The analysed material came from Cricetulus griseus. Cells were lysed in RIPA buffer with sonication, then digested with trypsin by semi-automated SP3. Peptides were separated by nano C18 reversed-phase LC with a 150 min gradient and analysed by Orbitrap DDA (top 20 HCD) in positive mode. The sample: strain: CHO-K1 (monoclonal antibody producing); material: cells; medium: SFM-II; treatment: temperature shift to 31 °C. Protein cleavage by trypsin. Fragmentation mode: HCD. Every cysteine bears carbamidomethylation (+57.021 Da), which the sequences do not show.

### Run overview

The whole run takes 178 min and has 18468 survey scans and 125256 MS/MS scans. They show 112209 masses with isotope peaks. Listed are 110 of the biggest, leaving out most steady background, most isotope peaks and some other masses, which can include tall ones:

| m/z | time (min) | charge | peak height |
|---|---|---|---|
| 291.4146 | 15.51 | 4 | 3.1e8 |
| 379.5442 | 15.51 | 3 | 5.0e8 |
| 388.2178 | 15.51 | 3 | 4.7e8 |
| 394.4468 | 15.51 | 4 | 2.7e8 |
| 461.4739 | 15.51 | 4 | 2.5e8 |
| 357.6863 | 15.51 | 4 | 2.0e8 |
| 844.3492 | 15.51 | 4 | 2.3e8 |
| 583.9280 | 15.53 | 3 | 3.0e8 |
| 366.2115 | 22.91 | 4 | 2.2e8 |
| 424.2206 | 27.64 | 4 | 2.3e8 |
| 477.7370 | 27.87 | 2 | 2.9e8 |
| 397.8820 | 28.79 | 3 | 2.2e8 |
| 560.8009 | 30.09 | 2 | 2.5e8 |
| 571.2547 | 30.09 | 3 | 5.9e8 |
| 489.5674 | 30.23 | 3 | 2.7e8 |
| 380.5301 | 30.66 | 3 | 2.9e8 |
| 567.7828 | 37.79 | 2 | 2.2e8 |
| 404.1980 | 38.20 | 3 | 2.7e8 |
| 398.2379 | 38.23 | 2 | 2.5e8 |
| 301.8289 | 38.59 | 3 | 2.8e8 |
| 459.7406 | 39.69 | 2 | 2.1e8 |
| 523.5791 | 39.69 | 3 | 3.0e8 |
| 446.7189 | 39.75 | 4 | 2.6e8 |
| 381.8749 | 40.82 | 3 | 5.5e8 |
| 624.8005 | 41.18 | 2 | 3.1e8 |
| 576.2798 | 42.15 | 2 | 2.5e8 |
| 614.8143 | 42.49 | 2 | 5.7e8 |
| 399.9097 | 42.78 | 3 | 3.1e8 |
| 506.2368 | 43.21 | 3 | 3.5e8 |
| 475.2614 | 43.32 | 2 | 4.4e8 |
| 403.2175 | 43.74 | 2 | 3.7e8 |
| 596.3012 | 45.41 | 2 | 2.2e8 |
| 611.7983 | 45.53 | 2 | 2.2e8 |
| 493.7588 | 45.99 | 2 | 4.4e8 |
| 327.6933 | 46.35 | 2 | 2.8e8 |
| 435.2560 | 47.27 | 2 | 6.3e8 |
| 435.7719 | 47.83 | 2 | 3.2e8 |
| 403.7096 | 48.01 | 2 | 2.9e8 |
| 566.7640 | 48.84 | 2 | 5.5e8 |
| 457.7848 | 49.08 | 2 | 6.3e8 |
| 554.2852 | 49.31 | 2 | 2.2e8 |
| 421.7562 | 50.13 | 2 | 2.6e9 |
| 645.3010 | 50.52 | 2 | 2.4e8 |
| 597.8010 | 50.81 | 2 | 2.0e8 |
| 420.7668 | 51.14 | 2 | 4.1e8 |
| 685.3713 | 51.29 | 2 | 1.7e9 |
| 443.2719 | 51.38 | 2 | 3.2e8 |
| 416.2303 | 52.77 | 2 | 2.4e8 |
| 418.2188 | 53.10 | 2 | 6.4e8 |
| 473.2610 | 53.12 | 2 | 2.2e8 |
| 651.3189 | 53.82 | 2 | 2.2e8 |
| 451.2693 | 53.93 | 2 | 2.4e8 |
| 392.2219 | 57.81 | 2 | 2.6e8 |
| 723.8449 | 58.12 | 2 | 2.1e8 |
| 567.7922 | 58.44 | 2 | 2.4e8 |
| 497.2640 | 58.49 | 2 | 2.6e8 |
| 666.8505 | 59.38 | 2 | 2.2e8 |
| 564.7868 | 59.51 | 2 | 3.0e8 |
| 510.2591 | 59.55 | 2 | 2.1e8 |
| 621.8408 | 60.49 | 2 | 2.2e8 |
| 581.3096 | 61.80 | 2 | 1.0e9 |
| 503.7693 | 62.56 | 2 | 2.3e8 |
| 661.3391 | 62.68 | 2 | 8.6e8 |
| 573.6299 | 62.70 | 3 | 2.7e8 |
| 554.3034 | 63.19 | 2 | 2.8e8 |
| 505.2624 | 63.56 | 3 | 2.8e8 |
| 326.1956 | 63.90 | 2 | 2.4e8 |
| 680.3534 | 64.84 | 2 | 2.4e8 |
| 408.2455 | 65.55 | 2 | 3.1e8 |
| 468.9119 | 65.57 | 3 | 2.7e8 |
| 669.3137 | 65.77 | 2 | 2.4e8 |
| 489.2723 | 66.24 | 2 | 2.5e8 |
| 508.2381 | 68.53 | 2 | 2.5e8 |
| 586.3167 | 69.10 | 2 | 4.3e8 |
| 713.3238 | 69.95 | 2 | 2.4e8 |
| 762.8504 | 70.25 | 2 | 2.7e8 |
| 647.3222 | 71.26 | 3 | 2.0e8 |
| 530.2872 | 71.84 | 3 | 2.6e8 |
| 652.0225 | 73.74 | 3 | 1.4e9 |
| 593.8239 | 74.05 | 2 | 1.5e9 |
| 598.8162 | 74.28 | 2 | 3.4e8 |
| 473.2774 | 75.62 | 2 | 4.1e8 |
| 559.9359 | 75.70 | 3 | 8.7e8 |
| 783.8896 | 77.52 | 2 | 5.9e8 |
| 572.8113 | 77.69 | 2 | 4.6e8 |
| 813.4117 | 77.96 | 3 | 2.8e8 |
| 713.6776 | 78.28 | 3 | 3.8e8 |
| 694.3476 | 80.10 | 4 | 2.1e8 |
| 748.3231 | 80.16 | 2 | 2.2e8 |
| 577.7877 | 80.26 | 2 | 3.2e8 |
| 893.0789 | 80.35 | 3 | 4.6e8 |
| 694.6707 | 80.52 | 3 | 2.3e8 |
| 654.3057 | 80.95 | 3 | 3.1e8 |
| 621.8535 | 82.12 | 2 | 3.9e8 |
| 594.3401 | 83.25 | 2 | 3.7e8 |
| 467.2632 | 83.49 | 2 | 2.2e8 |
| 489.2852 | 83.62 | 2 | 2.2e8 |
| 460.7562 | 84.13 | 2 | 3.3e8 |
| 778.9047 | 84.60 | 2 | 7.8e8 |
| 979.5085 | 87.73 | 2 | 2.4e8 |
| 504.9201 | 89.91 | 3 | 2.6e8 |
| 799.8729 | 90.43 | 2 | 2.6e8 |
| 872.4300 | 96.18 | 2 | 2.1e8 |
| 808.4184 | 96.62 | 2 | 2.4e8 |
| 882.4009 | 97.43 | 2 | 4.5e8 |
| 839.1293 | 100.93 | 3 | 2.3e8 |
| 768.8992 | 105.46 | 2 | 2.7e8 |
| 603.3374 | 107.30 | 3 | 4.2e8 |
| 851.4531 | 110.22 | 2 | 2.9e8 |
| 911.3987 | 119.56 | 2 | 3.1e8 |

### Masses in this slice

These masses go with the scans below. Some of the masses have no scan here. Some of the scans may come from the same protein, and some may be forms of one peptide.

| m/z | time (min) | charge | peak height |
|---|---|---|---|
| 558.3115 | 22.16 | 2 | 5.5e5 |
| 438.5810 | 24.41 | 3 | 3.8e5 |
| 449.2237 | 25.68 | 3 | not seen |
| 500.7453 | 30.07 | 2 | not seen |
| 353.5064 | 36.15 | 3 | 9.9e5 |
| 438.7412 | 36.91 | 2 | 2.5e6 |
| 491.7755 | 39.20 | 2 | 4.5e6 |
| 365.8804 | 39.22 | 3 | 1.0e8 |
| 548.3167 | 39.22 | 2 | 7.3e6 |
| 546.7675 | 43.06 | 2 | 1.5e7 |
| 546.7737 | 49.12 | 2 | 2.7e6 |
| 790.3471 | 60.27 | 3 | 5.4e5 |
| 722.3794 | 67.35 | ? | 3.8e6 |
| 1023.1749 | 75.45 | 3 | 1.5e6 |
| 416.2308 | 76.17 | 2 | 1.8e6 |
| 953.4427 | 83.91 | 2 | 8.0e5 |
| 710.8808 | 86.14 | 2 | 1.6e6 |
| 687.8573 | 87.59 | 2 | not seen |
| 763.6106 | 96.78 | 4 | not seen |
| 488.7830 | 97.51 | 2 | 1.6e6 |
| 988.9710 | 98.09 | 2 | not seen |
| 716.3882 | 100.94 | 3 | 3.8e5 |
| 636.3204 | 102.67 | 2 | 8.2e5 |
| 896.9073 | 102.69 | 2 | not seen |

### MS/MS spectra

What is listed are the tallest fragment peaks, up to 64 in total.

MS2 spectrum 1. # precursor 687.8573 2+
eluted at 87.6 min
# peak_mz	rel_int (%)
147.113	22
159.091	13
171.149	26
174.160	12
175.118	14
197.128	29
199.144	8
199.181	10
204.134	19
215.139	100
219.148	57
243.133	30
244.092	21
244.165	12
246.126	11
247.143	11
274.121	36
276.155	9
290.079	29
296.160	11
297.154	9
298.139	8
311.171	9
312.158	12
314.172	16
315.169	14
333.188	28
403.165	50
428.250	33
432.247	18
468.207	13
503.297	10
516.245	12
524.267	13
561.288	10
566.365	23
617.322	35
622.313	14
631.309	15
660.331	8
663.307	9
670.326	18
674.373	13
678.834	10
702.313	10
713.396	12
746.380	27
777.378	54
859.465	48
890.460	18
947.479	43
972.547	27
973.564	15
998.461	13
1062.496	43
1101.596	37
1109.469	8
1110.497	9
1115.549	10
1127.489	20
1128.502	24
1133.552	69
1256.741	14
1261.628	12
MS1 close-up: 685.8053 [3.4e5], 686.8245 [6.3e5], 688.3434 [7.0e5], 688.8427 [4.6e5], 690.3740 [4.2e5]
Peak identities: 147.113 is y1, 333.188 is y2, 503.297 is y4, 746.380 is y6, 859.465 is y7, 972.547 is y8, 1101.596 is y9, 1261.628 is y10, 631.309 is y10^2, 274.121 is b2, 403.165 is b3, 516.245 is b4, 622.313 is y10-18^2, 246.126 is a2, 159.091 is immonium W
Rank 1: ICEIINEAVWK
ID confidence: 0.99
Also possible: none
Source protein: Tripeptidyl-peptidase 2 (Tpp2, A0A8C2M662)

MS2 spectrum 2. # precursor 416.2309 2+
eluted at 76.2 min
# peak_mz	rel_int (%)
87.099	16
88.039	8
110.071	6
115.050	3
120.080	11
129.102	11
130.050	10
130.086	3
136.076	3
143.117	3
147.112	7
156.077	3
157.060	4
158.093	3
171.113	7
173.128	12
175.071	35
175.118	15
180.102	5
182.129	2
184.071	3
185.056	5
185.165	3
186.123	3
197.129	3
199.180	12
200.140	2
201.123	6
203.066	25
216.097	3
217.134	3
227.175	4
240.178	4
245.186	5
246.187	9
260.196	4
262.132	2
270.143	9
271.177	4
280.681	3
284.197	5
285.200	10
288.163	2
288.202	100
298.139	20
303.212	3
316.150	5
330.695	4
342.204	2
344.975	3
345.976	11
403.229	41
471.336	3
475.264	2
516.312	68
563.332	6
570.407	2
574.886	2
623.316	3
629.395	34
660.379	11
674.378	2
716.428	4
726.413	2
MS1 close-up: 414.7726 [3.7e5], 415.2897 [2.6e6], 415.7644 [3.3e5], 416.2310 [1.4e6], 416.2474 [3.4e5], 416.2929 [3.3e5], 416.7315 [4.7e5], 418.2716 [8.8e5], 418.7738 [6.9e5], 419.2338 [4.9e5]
Peak identities: 175.118 is y1, 288.202 is y2, 403.229 is y3, 516.312 is y4, 629.395 is y5, 716.428 is y6, 203.066 is b2, 316.150 is b3, 158.093 is y1-17, 271.177 is y2-17, 185.056 is b2-18, 298.139 is b3-18, 88.039 is a1, 175.071 is a2, 173.128 is SL-28 internal, 199.180 is LL-28 internal, 201.123 is SL internal, 227.175 is LL internal, 342.204 is LLD internal
Rank 1: DSLLDIR
ID confidence: 0.95
Also possible: none
Source protein: 182 kDa tankyrase-1-binding protein (I79_013464, G3HRJ2)

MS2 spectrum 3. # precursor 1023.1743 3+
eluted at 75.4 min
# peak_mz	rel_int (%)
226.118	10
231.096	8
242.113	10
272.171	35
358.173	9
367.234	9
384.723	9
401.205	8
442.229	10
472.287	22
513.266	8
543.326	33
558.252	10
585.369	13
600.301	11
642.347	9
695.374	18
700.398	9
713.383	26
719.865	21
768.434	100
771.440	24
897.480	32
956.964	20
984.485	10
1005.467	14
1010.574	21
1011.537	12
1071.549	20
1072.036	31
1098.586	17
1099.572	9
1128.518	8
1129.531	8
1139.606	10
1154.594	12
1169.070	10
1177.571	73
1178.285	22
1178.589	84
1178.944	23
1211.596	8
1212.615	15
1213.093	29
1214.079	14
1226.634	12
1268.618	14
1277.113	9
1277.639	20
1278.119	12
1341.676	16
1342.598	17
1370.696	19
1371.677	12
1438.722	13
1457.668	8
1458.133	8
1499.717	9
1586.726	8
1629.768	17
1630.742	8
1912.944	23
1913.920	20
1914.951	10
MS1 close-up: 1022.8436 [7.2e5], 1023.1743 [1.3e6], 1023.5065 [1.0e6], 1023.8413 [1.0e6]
Peak identities: 472.287 is y4, 585.369 is y5, 700.398 is y6, 771.440 is y7, 1098.586 is y11, 1212.615 is y12, 1341.676 is y13, 1438.722 is y14, 719.865 is y14^2, 956.964 is y19^2, 1005.467 is y20^2, 1211.596 is y24^2, 1629.768 is b17, 242.113 is b3-18
Rank 1: STAATDVNGLKPSGSENPENGGNVADLPLSR
ID confidence: 0.90
Also possible: none
Source protein: OTU domain-containing protein 4 (Otud4, A0A8C2QDI9)
Likely co-fragmented peptide: LGLTEQAPDTKPGASTEGSSELEPQPLTGR, 3+, precursor 1022.85. Ions: 543.326 is y5, 642.347 is b6, 713.383 is b7, 768.434 is y7, 897.480 is y8, 1139.606 is y10, 1226.634 is y11

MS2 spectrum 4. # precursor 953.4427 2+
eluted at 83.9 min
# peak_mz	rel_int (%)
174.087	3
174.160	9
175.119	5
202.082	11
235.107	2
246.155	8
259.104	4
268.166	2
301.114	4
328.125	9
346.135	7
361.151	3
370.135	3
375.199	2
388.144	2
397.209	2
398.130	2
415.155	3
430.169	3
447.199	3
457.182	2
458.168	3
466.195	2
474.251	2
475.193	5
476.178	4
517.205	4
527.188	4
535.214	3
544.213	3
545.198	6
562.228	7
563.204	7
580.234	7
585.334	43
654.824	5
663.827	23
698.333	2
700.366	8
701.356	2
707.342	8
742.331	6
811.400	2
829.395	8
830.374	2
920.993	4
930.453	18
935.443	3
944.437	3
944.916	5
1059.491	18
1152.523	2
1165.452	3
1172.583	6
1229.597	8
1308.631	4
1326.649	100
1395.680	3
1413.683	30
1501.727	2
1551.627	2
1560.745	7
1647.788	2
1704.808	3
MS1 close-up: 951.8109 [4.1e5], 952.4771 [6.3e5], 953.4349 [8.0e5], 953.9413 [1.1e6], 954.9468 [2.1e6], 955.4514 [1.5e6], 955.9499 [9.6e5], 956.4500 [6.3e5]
Peak identities: 175.119 is y1, 246.155 is y2, 375.199 is y3, 585.334 is y5, 700.366 is y6, 829.395 is y7, 930.453 is y8, 1059.491 is y9, 1172.583 is y10, 1229.597 is y11, 1326.649 is y12, 663.827 is y12^2, 1413.683 is y13, 707.342 is y13^2, 1560.745 is y14, 1647.788 is y15, 1704.808 is y16, 202.082 is b2, 259.104 is b3, 346.135 is b4, 580.234 is b6, 811.400 is y7-18, 1308.631 is y12-18, 654.824 is y12-18^2, 1395.680 is y13-18, 698.333 is y13-18^2, 328.125 is b4-18, 475.193 is b5-18, 476.178 is b5-17, 562.228 is b6-18, 563.204 is b6-17, 830.374 is b9-17, 174.087 is a2, 944.437 is p-18^2, 944.916 is p-17^2, 235.107 is SF internal, 268.166 is PGL internal, 397.209 is PGLE internal
Rank 1: NSGSFSPGLETEDPLEAR
ID confidence: 0.99
Also possible: none
Source protein: 182 kDa tankyrase-1-binding protein (I79_013464, G3HRJ2)

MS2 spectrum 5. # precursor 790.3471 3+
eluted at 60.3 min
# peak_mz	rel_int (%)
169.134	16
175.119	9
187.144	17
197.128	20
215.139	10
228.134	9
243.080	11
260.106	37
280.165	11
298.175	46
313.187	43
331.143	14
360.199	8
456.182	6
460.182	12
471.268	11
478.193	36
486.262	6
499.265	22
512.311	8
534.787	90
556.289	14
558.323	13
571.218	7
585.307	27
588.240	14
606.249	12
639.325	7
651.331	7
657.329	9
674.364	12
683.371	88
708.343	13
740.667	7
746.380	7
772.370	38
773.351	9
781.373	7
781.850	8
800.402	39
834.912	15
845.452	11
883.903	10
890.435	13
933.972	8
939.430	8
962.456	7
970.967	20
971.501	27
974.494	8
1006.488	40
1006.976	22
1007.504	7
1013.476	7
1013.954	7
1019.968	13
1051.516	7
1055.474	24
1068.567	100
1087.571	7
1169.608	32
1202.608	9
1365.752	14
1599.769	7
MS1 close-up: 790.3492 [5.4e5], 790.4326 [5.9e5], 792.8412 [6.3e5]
Peak identities: 175.119 is y1, 360.199 is y3, 845.452 is y7, 974.494 is y8, 1087.571 is y9, 1202.608 is y10, 651.331 is y11^2, 1599.769 is y14, 800.402 is y14^2, 883.903 is y15^2, 1019.968 is y18^2, 1055.474 is y19^2, 260.106 is b2, 331.143 is b3, 585.307 is y5-17, 834.912 is y15-98^2, 939.430 is y16-17^2, 970.967 is y18-98^2, 1006.488 is y19-98^2, 243.080 is b2-17
Rank 1: MQAGSQS[+79.9663]PSNVDLEDKEIGQR
ID confidence: 0.99
Also possible: none
Source protein: 182 kDa tankyrase-1-binding protein (I79_013464, G3HRJ2)

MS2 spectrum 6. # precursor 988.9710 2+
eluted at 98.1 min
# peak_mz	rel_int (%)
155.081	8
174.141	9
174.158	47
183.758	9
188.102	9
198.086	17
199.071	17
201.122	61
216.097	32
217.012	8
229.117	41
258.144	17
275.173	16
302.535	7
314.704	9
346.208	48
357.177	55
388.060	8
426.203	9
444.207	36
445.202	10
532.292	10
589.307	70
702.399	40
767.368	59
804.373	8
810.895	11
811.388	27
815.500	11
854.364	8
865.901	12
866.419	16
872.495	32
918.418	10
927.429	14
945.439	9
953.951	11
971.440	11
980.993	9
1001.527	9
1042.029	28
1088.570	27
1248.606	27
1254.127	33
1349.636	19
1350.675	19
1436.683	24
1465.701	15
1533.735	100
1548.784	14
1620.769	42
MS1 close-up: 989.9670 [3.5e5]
Peak identities: 275.173 is y2, 346.208 is y3, 532.292 is y4, 589.307 is y5, 702.399 is y6, 872.495 is y8, 1001.527 is y9, 1088.570 is y10, 1248.606 is y11, 1349.636 is y12, 1436.683 is y13, 1533.735 is y14, 767.368 is y14^2, 1620.769 is y15, 810.895 is y15^2, 229.117 is b2, 357.177 is b3, 444.207 is b4, 258.144 is y2-17, 865.901 is y16-18^2, 866.419 is y16-17^2, 426.203 is b4-18, 201.122 is a2, 188.102 is QS-28 internal, 198.086 is QS-18 internal, 216.097 is QS internal
Rank 1: DIQSPSTCSEGLLGWAQK
ID confidence: 0.99
Also possible: none
Source protein: 182 kDa tankyrase-1-binding protein (I79_013464, G3HRJ2)

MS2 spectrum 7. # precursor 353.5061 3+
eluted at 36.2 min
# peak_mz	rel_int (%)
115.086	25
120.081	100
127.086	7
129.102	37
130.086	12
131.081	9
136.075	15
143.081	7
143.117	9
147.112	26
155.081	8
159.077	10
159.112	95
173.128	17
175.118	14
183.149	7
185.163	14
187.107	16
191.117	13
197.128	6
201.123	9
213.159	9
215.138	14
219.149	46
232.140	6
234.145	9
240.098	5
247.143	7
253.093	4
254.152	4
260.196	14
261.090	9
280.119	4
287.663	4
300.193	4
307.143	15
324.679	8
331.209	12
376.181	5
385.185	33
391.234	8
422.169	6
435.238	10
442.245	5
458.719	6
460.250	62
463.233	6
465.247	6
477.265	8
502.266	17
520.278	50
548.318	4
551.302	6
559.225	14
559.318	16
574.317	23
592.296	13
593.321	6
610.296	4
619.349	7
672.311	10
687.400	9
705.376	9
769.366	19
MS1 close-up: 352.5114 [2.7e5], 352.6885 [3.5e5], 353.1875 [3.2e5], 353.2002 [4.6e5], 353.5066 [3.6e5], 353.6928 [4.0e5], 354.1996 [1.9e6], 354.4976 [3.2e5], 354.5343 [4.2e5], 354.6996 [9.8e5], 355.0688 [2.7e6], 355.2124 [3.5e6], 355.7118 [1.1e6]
Peak identities: 147.112 is y1, 307.143 is y2, 422.169 is y3, 559.225 is y4, 280.119 is y4^2, 672.311 is y5, 769.366 is y6, 385.185 is y6^2, 458.719 is y7^2, 143.081 is b2, 129.102 is y1-18, 130.086 is y1-17, 376.181 is y6-18^2, 115.086 is a2, 120.081 is immonium F
Rank 1: AAFPLHDCK
ID confidence: 0.99
Also possible: none
Source protein: Anoctamin (Ano6, A0A8C2QCZ7)

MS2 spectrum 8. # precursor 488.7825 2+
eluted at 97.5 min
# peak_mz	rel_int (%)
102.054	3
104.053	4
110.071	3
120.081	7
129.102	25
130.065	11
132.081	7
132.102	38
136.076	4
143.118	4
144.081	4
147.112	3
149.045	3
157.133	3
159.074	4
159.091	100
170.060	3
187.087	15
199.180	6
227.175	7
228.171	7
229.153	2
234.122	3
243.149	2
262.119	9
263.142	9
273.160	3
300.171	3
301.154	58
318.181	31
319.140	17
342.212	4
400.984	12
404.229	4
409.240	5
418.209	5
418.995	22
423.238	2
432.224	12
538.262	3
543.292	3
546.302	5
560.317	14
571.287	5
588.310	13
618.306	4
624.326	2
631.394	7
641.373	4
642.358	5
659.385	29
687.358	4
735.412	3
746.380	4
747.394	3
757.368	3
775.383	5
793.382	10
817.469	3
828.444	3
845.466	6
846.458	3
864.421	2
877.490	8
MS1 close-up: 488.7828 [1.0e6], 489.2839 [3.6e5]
Peak identities: 132.102 is y1, 318.181 is y2, 877.490 is y7, 228.171 is b2, 342.212 is b3, 546.302 is b5, 659.385 is b6, 845.466 is b7, 423.238 is b7^2, 300.171 is y2-18, 641.373 is b6-18, 642.358 is b6-17, 828.444 is b7-17, 631.394 is a6, 817.469 is a7, 234.122 is NF-28 internal, 262.119 is NF internal, 319.140 is NFG internal, 432.224 is NFGI internal, 120.081 is immonium F, 159.091 is immonium W
Rank 1: VKNFGIWL
ID confidence: 0.99
Also possible: none
Source protein: 60S ribosomal protein L18a (H671_1g2638, A0A061IJV0)

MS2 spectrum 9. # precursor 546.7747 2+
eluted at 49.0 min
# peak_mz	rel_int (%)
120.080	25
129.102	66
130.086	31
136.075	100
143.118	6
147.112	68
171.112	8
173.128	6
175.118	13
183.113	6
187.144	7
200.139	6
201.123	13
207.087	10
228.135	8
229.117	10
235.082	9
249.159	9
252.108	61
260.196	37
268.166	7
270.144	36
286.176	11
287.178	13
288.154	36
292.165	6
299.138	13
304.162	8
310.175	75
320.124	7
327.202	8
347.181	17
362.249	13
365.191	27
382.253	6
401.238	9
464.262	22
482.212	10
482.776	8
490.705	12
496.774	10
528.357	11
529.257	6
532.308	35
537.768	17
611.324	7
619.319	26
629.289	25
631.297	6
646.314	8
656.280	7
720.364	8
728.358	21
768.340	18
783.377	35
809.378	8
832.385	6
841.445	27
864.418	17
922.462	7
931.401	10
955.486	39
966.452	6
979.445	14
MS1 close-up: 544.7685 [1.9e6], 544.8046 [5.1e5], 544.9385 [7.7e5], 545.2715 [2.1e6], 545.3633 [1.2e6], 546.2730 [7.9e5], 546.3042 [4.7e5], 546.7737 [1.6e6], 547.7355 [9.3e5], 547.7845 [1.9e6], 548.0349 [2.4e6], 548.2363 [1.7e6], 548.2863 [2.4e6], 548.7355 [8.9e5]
Peak identities: 147.112 is y1, 310.175 is y2, 629.289 is y5, 728.358 is y6, 841.445 is y7, 955.486 is y8, 252.108 is b2, 365.191 is b3, 464.262 is b4, 611.324 is b5, 783.377 is b7, 129.102 is y1-18, 130.086 is y1-17, 292.165 is y2-18, 235.082 is b2-17, 347.181 is b3-18, 537.768 is p-18^2, 200.139 is NI-28 internal, 228.135 is NI internal, 304.162 is VFG internal, 320.124 is FGD internal, 327.202 is NIV internal, 120.080 is immonium F, 136.075 is immonium Y
Rank 1: HNIVFGDYK
ID confidence: 0.99
Also possible: none
Source protein: Pachytene checkpoint protein 2 homolog (Trip13, A0A8C2LH85)

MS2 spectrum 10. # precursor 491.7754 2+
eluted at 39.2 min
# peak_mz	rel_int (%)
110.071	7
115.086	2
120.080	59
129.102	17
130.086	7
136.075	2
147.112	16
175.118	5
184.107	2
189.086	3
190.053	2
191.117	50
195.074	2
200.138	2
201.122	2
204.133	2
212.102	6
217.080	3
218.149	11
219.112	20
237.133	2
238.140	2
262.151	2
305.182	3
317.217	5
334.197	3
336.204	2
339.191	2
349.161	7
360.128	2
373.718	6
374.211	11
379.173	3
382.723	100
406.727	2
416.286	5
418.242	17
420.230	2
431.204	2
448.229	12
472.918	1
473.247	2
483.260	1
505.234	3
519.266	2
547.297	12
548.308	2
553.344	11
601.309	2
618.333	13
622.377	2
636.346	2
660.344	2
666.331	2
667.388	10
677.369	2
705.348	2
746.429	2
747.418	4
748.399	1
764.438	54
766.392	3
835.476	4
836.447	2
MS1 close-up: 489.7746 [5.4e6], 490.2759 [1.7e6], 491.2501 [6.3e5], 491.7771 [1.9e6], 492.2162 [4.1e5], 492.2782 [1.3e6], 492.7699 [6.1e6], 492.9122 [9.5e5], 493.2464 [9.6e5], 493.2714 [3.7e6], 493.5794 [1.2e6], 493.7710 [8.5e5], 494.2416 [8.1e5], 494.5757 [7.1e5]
Peak identities: 147.112 is y1, 218.149 is y2, 317.217 is y3, 416.286 is y4, 553.344 is y5, 667.388 is y6, 334.197 is y6^2, 764.438 is y7, 382.723 is y7^2, 835.476 is y8, 418.242 is y8^2, 219.112 is b2, 666.331 is b6, 836.447 is b8, 129.102 is y1-18, 130.086 is y1-17, 200.138 is y2-18, 201.122 is y2-17, 747.418 is y7-17, 374.211 is y7-17^2, 191.117 is a2, 483.260 is p-17^2, 184.107 is PN-28 internal, 212.102 is PN internal, 237.133 is HV internal, 336.204 is HVV internal, 349.161 is PNH internal, 448.229 is PNHV internal, 547.297 is PNHVV internal, 618.333 is PNHVVA internal, 110.071 is immonium H, 120.080 is immonium F
Rank 1: FAPNHVVAK
ID confidence: 0.99
Also possible: none
Source protein: 60S ribosomal protein L18a (H671_1g2638, A0A061IJV0)

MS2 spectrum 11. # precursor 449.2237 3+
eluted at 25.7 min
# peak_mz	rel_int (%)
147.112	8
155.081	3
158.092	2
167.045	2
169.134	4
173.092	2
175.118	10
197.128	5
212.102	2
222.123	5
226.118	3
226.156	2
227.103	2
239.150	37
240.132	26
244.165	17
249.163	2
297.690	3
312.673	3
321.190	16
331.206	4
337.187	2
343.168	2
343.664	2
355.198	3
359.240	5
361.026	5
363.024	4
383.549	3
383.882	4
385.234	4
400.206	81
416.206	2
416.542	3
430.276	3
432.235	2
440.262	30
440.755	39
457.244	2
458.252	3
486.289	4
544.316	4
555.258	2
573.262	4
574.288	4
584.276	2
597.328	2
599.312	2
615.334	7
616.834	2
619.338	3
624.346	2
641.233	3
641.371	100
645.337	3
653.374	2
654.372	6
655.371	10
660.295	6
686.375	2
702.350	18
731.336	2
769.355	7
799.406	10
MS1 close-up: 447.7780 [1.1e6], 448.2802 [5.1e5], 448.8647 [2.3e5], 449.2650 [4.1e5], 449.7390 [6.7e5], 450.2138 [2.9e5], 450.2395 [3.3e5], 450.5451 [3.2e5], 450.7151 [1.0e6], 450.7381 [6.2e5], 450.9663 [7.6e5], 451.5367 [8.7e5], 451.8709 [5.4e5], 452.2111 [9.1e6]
Peak identities: 147.112 is y1, 244.165 is y2, 486.289 is y4, 615.334 is y5, 686.375 is y6, 573.262 is b5, 660.295 is b6, 731.336 is b7, 226.156 is y2-18, 355.198 is y3-18, 597.328 is y5-18, 555.258 is b5-18
Rank 1: ERETGSAELEPK
ID confidence: 0.90
Also possible: none
Source protein: OTU domain-containing protein 4 (Otud4, A0A8C2QDI9)

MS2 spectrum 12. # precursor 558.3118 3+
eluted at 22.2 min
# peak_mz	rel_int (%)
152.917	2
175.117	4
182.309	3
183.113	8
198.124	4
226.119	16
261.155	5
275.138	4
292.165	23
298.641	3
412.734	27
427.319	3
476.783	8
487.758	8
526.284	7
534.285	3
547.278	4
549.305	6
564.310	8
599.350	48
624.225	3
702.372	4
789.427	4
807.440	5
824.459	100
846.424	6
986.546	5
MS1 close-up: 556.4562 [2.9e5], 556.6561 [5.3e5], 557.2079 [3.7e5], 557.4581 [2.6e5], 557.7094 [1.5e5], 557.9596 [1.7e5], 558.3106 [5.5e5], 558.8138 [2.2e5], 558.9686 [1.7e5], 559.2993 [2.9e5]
Peak identities: none
Rank 1: no confident match

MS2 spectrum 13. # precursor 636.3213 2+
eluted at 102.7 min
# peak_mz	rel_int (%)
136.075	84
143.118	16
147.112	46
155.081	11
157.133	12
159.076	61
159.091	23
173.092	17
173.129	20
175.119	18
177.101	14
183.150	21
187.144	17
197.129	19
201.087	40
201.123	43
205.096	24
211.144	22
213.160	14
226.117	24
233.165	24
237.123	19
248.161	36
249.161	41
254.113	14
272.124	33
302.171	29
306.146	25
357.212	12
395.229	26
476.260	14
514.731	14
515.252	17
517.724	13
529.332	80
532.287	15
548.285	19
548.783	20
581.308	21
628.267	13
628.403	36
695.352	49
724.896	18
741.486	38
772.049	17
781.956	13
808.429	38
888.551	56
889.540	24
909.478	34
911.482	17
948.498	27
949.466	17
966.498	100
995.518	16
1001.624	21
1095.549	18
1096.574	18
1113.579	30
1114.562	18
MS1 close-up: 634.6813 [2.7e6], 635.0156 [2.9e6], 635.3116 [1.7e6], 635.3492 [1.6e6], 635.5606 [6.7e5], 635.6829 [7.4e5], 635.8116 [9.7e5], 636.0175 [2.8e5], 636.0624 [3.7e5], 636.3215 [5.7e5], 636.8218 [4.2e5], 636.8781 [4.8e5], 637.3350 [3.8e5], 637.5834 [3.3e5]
Peak identities: 147.112 is y1, 248.161 is y2, 395.229 is y3, 581.308 is y4, 695.352 is y5, 808.429 is y6, 909.478 is y7, 966.498 is y8, 1113.579 is y9, 159.076 is b2, 306.146 is b3, 948.498 is y8-18, 949.466 is y8-17, 1095.549 is y9-18, 548.285 is y9-18^2, 548.783 is y9-17^2, 159.091 is immonium W
Rank 1: SAFGTLNWFTK
ID confidence: 0.99
Also possible: none
Source protein: Anoctamin (Ano6, A0A8C2QCZ7)

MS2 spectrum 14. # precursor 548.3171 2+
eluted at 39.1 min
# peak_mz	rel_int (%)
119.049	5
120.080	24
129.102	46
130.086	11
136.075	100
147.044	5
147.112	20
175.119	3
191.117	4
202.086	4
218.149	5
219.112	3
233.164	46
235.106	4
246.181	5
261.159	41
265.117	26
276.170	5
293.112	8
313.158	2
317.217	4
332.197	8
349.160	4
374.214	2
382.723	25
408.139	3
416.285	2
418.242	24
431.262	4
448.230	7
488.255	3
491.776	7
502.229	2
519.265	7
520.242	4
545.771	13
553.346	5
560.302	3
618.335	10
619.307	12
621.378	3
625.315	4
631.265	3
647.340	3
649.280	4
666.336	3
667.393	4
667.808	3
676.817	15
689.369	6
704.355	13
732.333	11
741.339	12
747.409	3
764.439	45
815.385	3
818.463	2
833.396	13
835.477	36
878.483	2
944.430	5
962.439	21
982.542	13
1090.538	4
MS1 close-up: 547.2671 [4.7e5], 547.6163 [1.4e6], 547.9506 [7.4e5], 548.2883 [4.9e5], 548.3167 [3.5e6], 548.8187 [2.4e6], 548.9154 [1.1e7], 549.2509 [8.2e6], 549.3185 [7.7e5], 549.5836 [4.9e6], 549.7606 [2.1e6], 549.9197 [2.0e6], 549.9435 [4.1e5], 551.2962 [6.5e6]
Against scan 10, the neutral mass is about 113.08 Da heavier. The two peak together, so the shorter may have broken off the longer in the ion source. Recurring here: that scan's y3, y4, y5, y6, y7, y7^2, y8 and y8^2. Shifted by that mass: scan 10's b2 to 332.197 (b3 here).
Peak identities: 147.112 is y1, 218.149 is y2, 317.217 is y3, 416.285 is y4, 553.346 is y5, 667.393 is y6, 764.439 is y7, 382.723 is y7^2, 835.477 is y8, 418.242 is y8^2, 982.542 is y9, 491.776 is y9^2, 261.159 is b2, 332.197 is b3, 878.483 is b8, 129.102 is y1-18, 130.086 is y1-17, 747.409 is y7-17, 374.214 is y7-17^2, 233.164 is a2, 191.117 is FA-28 internal, 219.112 is FA internal, 349.160 is PNH internal, 448.230 is PNHV internal, 618.335 is PNHVVA internal, 120.080 is immonium F
Rank 1: IFAPNHVVAK
ID confidence: 0.99
Also possible: none
Source protein: 60S ribosomal protein L18a (H671_1g2638, A0A061IJV0)

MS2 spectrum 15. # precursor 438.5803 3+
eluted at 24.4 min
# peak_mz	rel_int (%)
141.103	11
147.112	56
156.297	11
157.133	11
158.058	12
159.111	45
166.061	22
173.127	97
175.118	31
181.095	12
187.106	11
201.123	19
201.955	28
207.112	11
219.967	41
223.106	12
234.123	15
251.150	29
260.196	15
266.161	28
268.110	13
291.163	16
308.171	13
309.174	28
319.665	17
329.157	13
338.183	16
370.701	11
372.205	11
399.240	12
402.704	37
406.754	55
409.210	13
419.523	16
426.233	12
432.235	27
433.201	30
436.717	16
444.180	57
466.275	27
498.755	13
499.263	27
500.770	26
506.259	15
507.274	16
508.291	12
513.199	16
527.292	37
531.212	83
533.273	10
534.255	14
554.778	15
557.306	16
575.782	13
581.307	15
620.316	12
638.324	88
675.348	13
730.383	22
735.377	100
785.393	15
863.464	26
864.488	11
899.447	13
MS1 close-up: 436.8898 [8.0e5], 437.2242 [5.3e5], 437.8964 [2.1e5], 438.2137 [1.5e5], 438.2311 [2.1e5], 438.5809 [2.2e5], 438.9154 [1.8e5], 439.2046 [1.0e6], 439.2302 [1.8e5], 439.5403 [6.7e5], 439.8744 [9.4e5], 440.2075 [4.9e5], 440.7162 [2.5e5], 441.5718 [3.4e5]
Peak identities: 175.118 is y1, 638.324 is y5, 319.665 is y5^2, 735.377 is y6, 863.464 is y7, 432.235 is y7^2, 500.770 is y8^2, 557.306 is y9^2, 201.123 is b2, 620.316 is y5-18, 173.127 is a2
Rank 1: TVIHKPFTQSR
ID confidence: 0.99
Also possible: none
Source protein: ubiquitinyl hydrolase 1 (H671_4g11458, A0A061IA06)
Likely co-fragmented peptide: RGDDSFGDKYR, 3+, precursor 439.20. Ions: 329.157 is b3, 338.183 is y2, 444.180 is b4, 466.275 is y3, 531.212 is b5, 581.307 is y4, 785.393 is y6

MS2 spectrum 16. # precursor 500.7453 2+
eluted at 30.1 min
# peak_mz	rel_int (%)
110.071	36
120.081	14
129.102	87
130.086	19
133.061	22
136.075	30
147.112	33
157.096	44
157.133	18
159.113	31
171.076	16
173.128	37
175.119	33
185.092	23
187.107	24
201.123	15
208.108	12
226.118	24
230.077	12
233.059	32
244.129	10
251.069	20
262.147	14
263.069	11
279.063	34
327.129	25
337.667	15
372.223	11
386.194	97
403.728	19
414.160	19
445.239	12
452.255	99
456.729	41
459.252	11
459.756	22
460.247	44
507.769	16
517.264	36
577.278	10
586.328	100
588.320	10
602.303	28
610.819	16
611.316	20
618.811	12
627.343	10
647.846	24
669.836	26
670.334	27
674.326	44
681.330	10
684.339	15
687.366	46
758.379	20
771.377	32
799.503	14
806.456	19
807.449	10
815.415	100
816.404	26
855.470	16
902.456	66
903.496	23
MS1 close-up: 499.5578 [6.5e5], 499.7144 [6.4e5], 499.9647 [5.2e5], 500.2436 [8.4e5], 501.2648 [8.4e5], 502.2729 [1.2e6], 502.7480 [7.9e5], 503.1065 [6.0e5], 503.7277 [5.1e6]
Peak identities: 175.119 is y1, 262.147 is y2, 586.328 is y6, 758.379 is y8, 456.729 is y10^2, 185.092 is b2, 414.160 is b5, 684.339 is y7-17, 157.096 is a2, 230.077 is GGD internal, 327.129 is PGGD internal
Rank 1: SPGGDPGLGSR with an M+1 precursor
ID confidence: 0.99
Also possible: none
Source protein: 182 kDa tankyrase-1-binding protein (I79_013464, G3HRJ2)

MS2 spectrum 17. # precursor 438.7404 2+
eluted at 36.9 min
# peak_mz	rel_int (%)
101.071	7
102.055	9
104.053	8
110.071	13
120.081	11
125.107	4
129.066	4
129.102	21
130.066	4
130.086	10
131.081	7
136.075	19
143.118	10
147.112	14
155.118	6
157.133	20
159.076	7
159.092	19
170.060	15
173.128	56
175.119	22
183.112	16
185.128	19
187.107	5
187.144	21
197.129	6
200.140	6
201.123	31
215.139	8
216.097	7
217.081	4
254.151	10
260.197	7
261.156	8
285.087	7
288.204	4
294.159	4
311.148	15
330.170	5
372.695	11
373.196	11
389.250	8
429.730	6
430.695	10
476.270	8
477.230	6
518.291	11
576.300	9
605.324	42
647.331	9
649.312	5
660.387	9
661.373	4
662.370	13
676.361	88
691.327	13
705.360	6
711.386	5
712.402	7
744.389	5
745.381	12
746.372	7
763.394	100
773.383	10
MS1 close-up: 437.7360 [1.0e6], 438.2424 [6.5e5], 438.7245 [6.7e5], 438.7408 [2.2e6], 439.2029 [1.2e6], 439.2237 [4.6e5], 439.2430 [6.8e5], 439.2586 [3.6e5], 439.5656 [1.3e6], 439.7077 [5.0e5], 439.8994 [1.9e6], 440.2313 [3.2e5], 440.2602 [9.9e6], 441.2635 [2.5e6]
Peak identities: 175.119 is y1, 288.204 is y2, 389.250 is y3, 518.291 is y4, 605.324 is y5, 676.361 is y6, 763.394 is y7, 201.123 is b2, 294.159 is y5-18^2, 330.170 is y6-17^2, 745.381 is y7-18, 746.372 is y7-17, 373.196 is y7-18^2, 183.112 is b2-18, 254.151 is b3-18, 173.128 is a2, 131.081 is SA-28 internal, 159.076 is SA internal, 187.144 is TL-28 internal, 197.129 is TL-18 internal, 215.139 is TL internal, 217.081 is SE internal, 102.055 is immonium E
Rank 1: LSASETLR
ID confidence: 0.99
Also possible: none
Source protein: 28S ribosomal protein S36, mitochondrial (Kgd4, A0A8C2MFV4)

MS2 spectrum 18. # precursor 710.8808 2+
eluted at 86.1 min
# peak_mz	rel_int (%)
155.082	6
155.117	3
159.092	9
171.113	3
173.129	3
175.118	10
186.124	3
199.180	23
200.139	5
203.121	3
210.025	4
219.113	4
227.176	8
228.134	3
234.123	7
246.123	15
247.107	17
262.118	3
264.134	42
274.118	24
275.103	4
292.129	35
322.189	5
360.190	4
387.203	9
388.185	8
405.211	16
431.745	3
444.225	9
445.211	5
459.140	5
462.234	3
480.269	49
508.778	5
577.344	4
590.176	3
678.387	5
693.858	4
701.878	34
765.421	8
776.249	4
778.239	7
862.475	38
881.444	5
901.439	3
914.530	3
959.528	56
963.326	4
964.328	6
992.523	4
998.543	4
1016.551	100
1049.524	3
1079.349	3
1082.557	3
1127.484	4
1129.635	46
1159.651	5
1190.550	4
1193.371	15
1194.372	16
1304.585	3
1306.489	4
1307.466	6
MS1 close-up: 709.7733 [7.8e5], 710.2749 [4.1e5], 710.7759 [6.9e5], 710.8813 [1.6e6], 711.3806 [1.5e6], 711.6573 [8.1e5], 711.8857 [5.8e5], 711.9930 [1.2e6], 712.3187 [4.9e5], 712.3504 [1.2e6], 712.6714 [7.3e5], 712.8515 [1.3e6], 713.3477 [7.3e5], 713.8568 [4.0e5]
Peak identities: 175.118 is y1, 322.189 is y2, 577.344 is y5, 678.387 is y6, 765.421 is y7, 862.475 is y8, 431.745 is y8^2, 959.528 is y9, 480.269 is y9^2, 1016.551 is y10, 508.778 is y10^2, 1129.635 is y11, 292.129 is b2, 405.211 is b3, 462.234 is b4, 998.543 is y10-18, 274.118 is b2-18, 275.103 is b2-17, 387.203 is b3-18, 388.185 is b3-17, 444.225 is b4-18, 445.211 is b4-17, 1082.557 is b11-17, 264.134 is a2, 701.878 is p-18^2, 155.082 is GP internal, 171.113 is IG internal
Rank 1: QYIGPPSTAAIFR
ID confidence: 0.99
Also possible: none
Source protein: Pachytene checkpoint protein 2 homolog (Trip13, A0A8C2LH85)

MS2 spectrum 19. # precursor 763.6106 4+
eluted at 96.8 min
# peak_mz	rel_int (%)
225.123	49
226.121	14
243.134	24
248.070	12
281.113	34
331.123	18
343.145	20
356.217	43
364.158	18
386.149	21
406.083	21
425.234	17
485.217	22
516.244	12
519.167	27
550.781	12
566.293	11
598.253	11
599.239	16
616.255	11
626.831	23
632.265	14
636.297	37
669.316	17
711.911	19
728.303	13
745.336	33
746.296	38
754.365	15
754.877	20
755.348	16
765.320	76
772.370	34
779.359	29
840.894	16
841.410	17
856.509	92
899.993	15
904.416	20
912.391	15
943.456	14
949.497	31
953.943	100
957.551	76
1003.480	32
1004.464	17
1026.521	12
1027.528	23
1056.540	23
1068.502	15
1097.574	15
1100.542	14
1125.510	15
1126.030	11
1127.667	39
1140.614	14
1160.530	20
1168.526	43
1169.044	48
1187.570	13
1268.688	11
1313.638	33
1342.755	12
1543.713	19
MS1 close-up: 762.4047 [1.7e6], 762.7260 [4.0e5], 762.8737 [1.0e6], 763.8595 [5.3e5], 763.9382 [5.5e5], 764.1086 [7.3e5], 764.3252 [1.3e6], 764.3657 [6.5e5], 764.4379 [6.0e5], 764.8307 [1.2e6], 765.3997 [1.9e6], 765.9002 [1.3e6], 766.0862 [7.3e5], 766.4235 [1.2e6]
Peak identities: 566.293 is y4, 904.416 is y7, 1003.480 is y8, 1100.542 is y9, 550.781 is y9^2, 1187.570 is y10, 1543.713 is y13, 772.370 is y13^2, 840.894 is y14^2, 953.943 is y16^2, 636.297 is y16^3, 669.316 is y17^3, 1168.526 is y20^2, 779.359 is y20^3, 243.134 is b2, 356.217 is b3, 516.244 is b4, 225.123 is b2-18, 331.123 is SNE internal, 364.158 is PEH internal
Rank 1: [+42.0106]-SLICSISNEVPEHPCVSPVSNHVYER
ID confidence: 0.99
Also possible: none
Source protein: Pre-mRNA-processing factor 19 (Prpf19, A0A9J7JIS8)

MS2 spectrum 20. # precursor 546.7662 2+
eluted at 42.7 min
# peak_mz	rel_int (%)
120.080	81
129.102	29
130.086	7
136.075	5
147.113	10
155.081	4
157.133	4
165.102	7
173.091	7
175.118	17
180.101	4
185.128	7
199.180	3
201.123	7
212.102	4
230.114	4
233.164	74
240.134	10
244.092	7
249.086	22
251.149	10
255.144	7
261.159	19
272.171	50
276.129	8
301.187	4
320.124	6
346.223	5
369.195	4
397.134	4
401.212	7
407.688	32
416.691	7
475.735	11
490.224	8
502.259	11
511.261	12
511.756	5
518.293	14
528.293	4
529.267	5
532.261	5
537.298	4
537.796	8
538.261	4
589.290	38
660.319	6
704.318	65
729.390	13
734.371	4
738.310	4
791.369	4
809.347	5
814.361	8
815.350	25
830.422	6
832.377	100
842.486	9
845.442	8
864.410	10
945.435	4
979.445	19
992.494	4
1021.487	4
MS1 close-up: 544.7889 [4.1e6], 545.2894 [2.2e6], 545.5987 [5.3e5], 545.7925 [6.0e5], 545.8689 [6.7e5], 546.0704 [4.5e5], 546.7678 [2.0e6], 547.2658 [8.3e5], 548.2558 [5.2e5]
Peak identities: 175.118 is y1, 272.171 is y2, 401.212 is y3, 502.259 is y4, 589.290 is y5, 704.318 is y6, 832.377 is y7, 416.691 is y7^2, 979.445 is y8, 490.224 is y8^2, 261.159 is b2, 255.144 is y2-17, 814.361 is y7-18, 815.350 is y7-17, 407.688 is y7-18^2, 233.164 is a2, 244.092 is QD internal, 120.080 is immonium F
Rank 1: LFQDSTEPR
ID confidence: 0.99
Also possible: none
Source protein: 182 kDa tankyrase-1-binding protein (I79_013464, G3HRJ2)

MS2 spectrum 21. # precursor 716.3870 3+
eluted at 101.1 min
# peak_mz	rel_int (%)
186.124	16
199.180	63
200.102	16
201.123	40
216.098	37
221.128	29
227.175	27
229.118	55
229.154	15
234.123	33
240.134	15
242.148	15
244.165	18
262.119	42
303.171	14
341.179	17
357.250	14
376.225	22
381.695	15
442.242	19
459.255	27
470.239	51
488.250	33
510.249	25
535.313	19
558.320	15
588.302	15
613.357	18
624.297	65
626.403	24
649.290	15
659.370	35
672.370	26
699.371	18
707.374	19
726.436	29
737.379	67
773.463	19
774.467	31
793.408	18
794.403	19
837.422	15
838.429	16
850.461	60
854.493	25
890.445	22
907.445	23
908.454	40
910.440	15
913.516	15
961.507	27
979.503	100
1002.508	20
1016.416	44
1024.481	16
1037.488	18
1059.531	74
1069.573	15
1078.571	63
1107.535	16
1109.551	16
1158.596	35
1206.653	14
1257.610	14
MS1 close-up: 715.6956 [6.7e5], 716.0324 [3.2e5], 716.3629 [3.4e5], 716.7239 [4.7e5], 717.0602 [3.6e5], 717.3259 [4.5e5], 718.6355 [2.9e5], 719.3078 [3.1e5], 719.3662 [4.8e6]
Peak identities: 510.249 is y4, 624.297 is y5, 737.379 is y6, 850.461 is y7, 979.503 is y8, 1078.571 is y9, 227.175 is b2, 613.357 is b5, 726.436 is b6, 854.493 is b7, 1069.573 is b9, 199.180 is a2
Rank 1: LIKEELQSQVELLNSFEK
ID confidence: 0.99
Also possible: none
Source protein: Tripeptidyl-peptidase 2 (Tpp2, A0A8C2M662)

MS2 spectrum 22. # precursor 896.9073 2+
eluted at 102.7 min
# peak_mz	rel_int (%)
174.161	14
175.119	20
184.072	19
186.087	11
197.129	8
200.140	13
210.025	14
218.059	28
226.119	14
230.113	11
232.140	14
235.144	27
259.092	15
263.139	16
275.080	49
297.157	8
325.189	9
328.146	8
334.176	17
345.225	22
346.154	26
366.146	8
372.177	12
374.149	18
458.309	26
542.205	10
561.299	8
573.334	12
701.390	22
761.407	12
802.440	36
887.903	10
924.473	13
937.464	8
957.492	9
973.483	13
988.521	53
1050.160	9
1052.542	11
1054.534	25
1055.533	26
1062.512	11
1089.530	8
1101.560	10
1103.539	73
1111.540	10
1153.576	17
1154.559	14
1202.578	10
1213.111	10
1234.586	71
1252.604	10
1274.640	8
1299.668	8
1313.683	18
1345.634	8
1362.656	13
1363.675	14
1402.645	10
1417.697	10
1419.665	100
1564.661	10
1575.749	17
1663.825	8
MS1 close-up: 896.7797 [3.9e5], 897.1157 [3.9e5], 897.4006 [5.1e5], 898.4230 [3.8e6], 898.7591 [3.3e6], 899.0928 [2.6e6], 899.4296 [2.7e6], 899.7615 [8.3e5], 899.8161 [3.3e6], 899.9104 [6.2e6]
Peak identities: 175.119 is y1, 345.225 is y3, 458.309 is y4, 573.334 is y5, 701.390 is y6, 802.440 is y7, 988.521 is y8, 1103.539 is y9, 1234.586 is y10, 1362.656 is y11, 1419.665 is y12, 1575.749 is y14, 218.059 is b2, 275.080 is b3, 374.149 is b4, 1345.634 is y11-17, 1402.645 is y12-17, 542.205 is b6-17, 346.154 is a4, 887.903 is p-18^2, 186.087 is GQ internal, 230.113 is TQ internal
Rank 1: GCGVGQMDWTQDLGLR
ID confidence: 0.99
Also possible: none
Source protein: 182 kDa tankyrase-1-binding protein (I79_013464, G3HRJ2)

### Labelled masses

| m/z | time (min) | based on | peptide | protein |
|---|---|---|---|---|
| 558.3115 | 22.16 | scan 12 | not assigned | - |
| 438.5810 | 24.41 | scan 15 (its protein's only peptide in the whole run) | TVIHKPFTQSR | ubiquitinyl hydrolase 1 (A0A061IA06) (rests on one peptide) |
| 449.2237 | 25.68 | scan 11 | ERETGSAELEPK | Otud4 |
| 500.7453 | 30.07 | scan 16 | SPGGDPGLGSR with an M+1 precursor | 182 kDa tankyrase-1-binding protein (G3HRJ2) |
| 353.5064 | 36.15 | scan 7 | AAFPLHDCK | Ano6 |
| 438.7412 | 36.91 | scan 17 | LSASETLR | Kgd4 |
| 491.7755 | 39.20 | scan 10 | FAPNHVVAK | 60S ribosomal protein L18a (A0A061IJV0) |
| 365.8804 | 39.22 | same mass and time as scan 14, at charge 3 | IFAPNHVVAK | 60S ribosomal protein L18a (A0A061IJV0) |
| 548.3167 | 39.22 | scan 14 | IFAPNHVVAK | 60S ribosomal protein L18a (A0A061IJV0) |
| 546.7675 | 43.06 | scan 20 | LFQDSTEPR | 182 kDa tankyrase-1-binding protein (G3HRJ2) |
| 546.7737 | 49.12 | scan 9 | HNIVFGDYK | Trip13 |
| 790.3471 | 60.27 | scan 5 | MQAGSQS[+79.9663]PSNVDLEDKEIGQR | 182 kDa tankyrase-1-binding protein (G3HRJ2) |
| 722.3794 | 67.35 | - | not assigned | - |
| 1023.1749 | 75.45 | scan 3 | STAATDVNGLKPSGSENPENGGNVADLPLSR | Otud4 |
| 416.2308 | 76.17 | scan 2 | DSLLDIR | 182 kDa tankyrase-1-binding protein (G3HRJ2) |
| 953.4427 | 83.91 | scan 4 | NSGSFSPGLETEDPLEAR | 182 kDa tankyrase-1-binding protein (G3HRJ2) |
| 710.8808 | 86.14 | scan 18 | QYIGPPSTAAIFR | Trip13 |
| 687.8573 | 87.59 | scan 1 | ICEIINEAVWK | Tpp2 |
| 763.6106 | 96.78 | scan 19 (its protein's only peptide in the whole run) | [+42.0106]-SLICSISNEVPEHPCVSPVSNHVYER | Prpf19 (rests on one peptide) |
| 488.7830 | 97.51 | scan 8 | VKNFGIWL | 60S ribosomal protein L18a (A0A061IJV0) |
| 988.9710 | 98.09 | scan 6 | DIQSPSTCSEGLLGWAQK | 182 kDa tankyrase-1-binding protein (G3HRJ2) |
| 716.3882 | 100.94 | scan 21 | LIKEELQSQVELLNSFEK | Tpp2 |
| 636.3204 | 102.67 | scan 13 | SAFGTLNWFTK | Ano6 |
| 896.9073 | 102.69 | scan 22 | GCGVGQMDWTQDLGLR | 182 kDa tankyrase-1-binding protein (G3HRJ2) |

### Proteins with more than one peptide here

- Scans 1 and 21: 2 peptides of Tripeptidyl-peptidase 2 (Tpp2, A0A8C2M662). These scans cover residues 169-186 and 341-351 of its 1262 residues.
- Scans 2, 4, 5, 6, 16, 20 and 22: 7 peptides of 182 kDa tankyrase-1-binding protein (I79_013464, G3HRJ2). These scans cover residues 692-709, 745-755, 901-907, 1030-1050, 1299-1314, 1343-1360 and 1570-1578 of its 1693 residues.
- Scans 3 and 11: 2 peptides of OTU domain-containing protein 4 (Otud4, A0A8C2QDI9). These scans cover residues 213-243 and 964-975 of its 1106 residues.
- Scans 7 and 13: 2 peptides of Anoctamin (Ano6, A0A8C2QCZ7). These scans cover residues 178-188 and 265-273 of its 932 residues.
- Scans 8, 10 and 14: 3 peptides of 60S ribosomal protein L18a (H671_1g2638, A0A061IJV0). These scans cover residues 50-59 and 93-100 of its 194 residues.
- Scans 9 and 18: 2 peptides of Pachytene checkpoint protein 2 homolog (Trip13, A0A8C2LH85). These scans cover residues 49-57 and 317-329 of its 432 residues.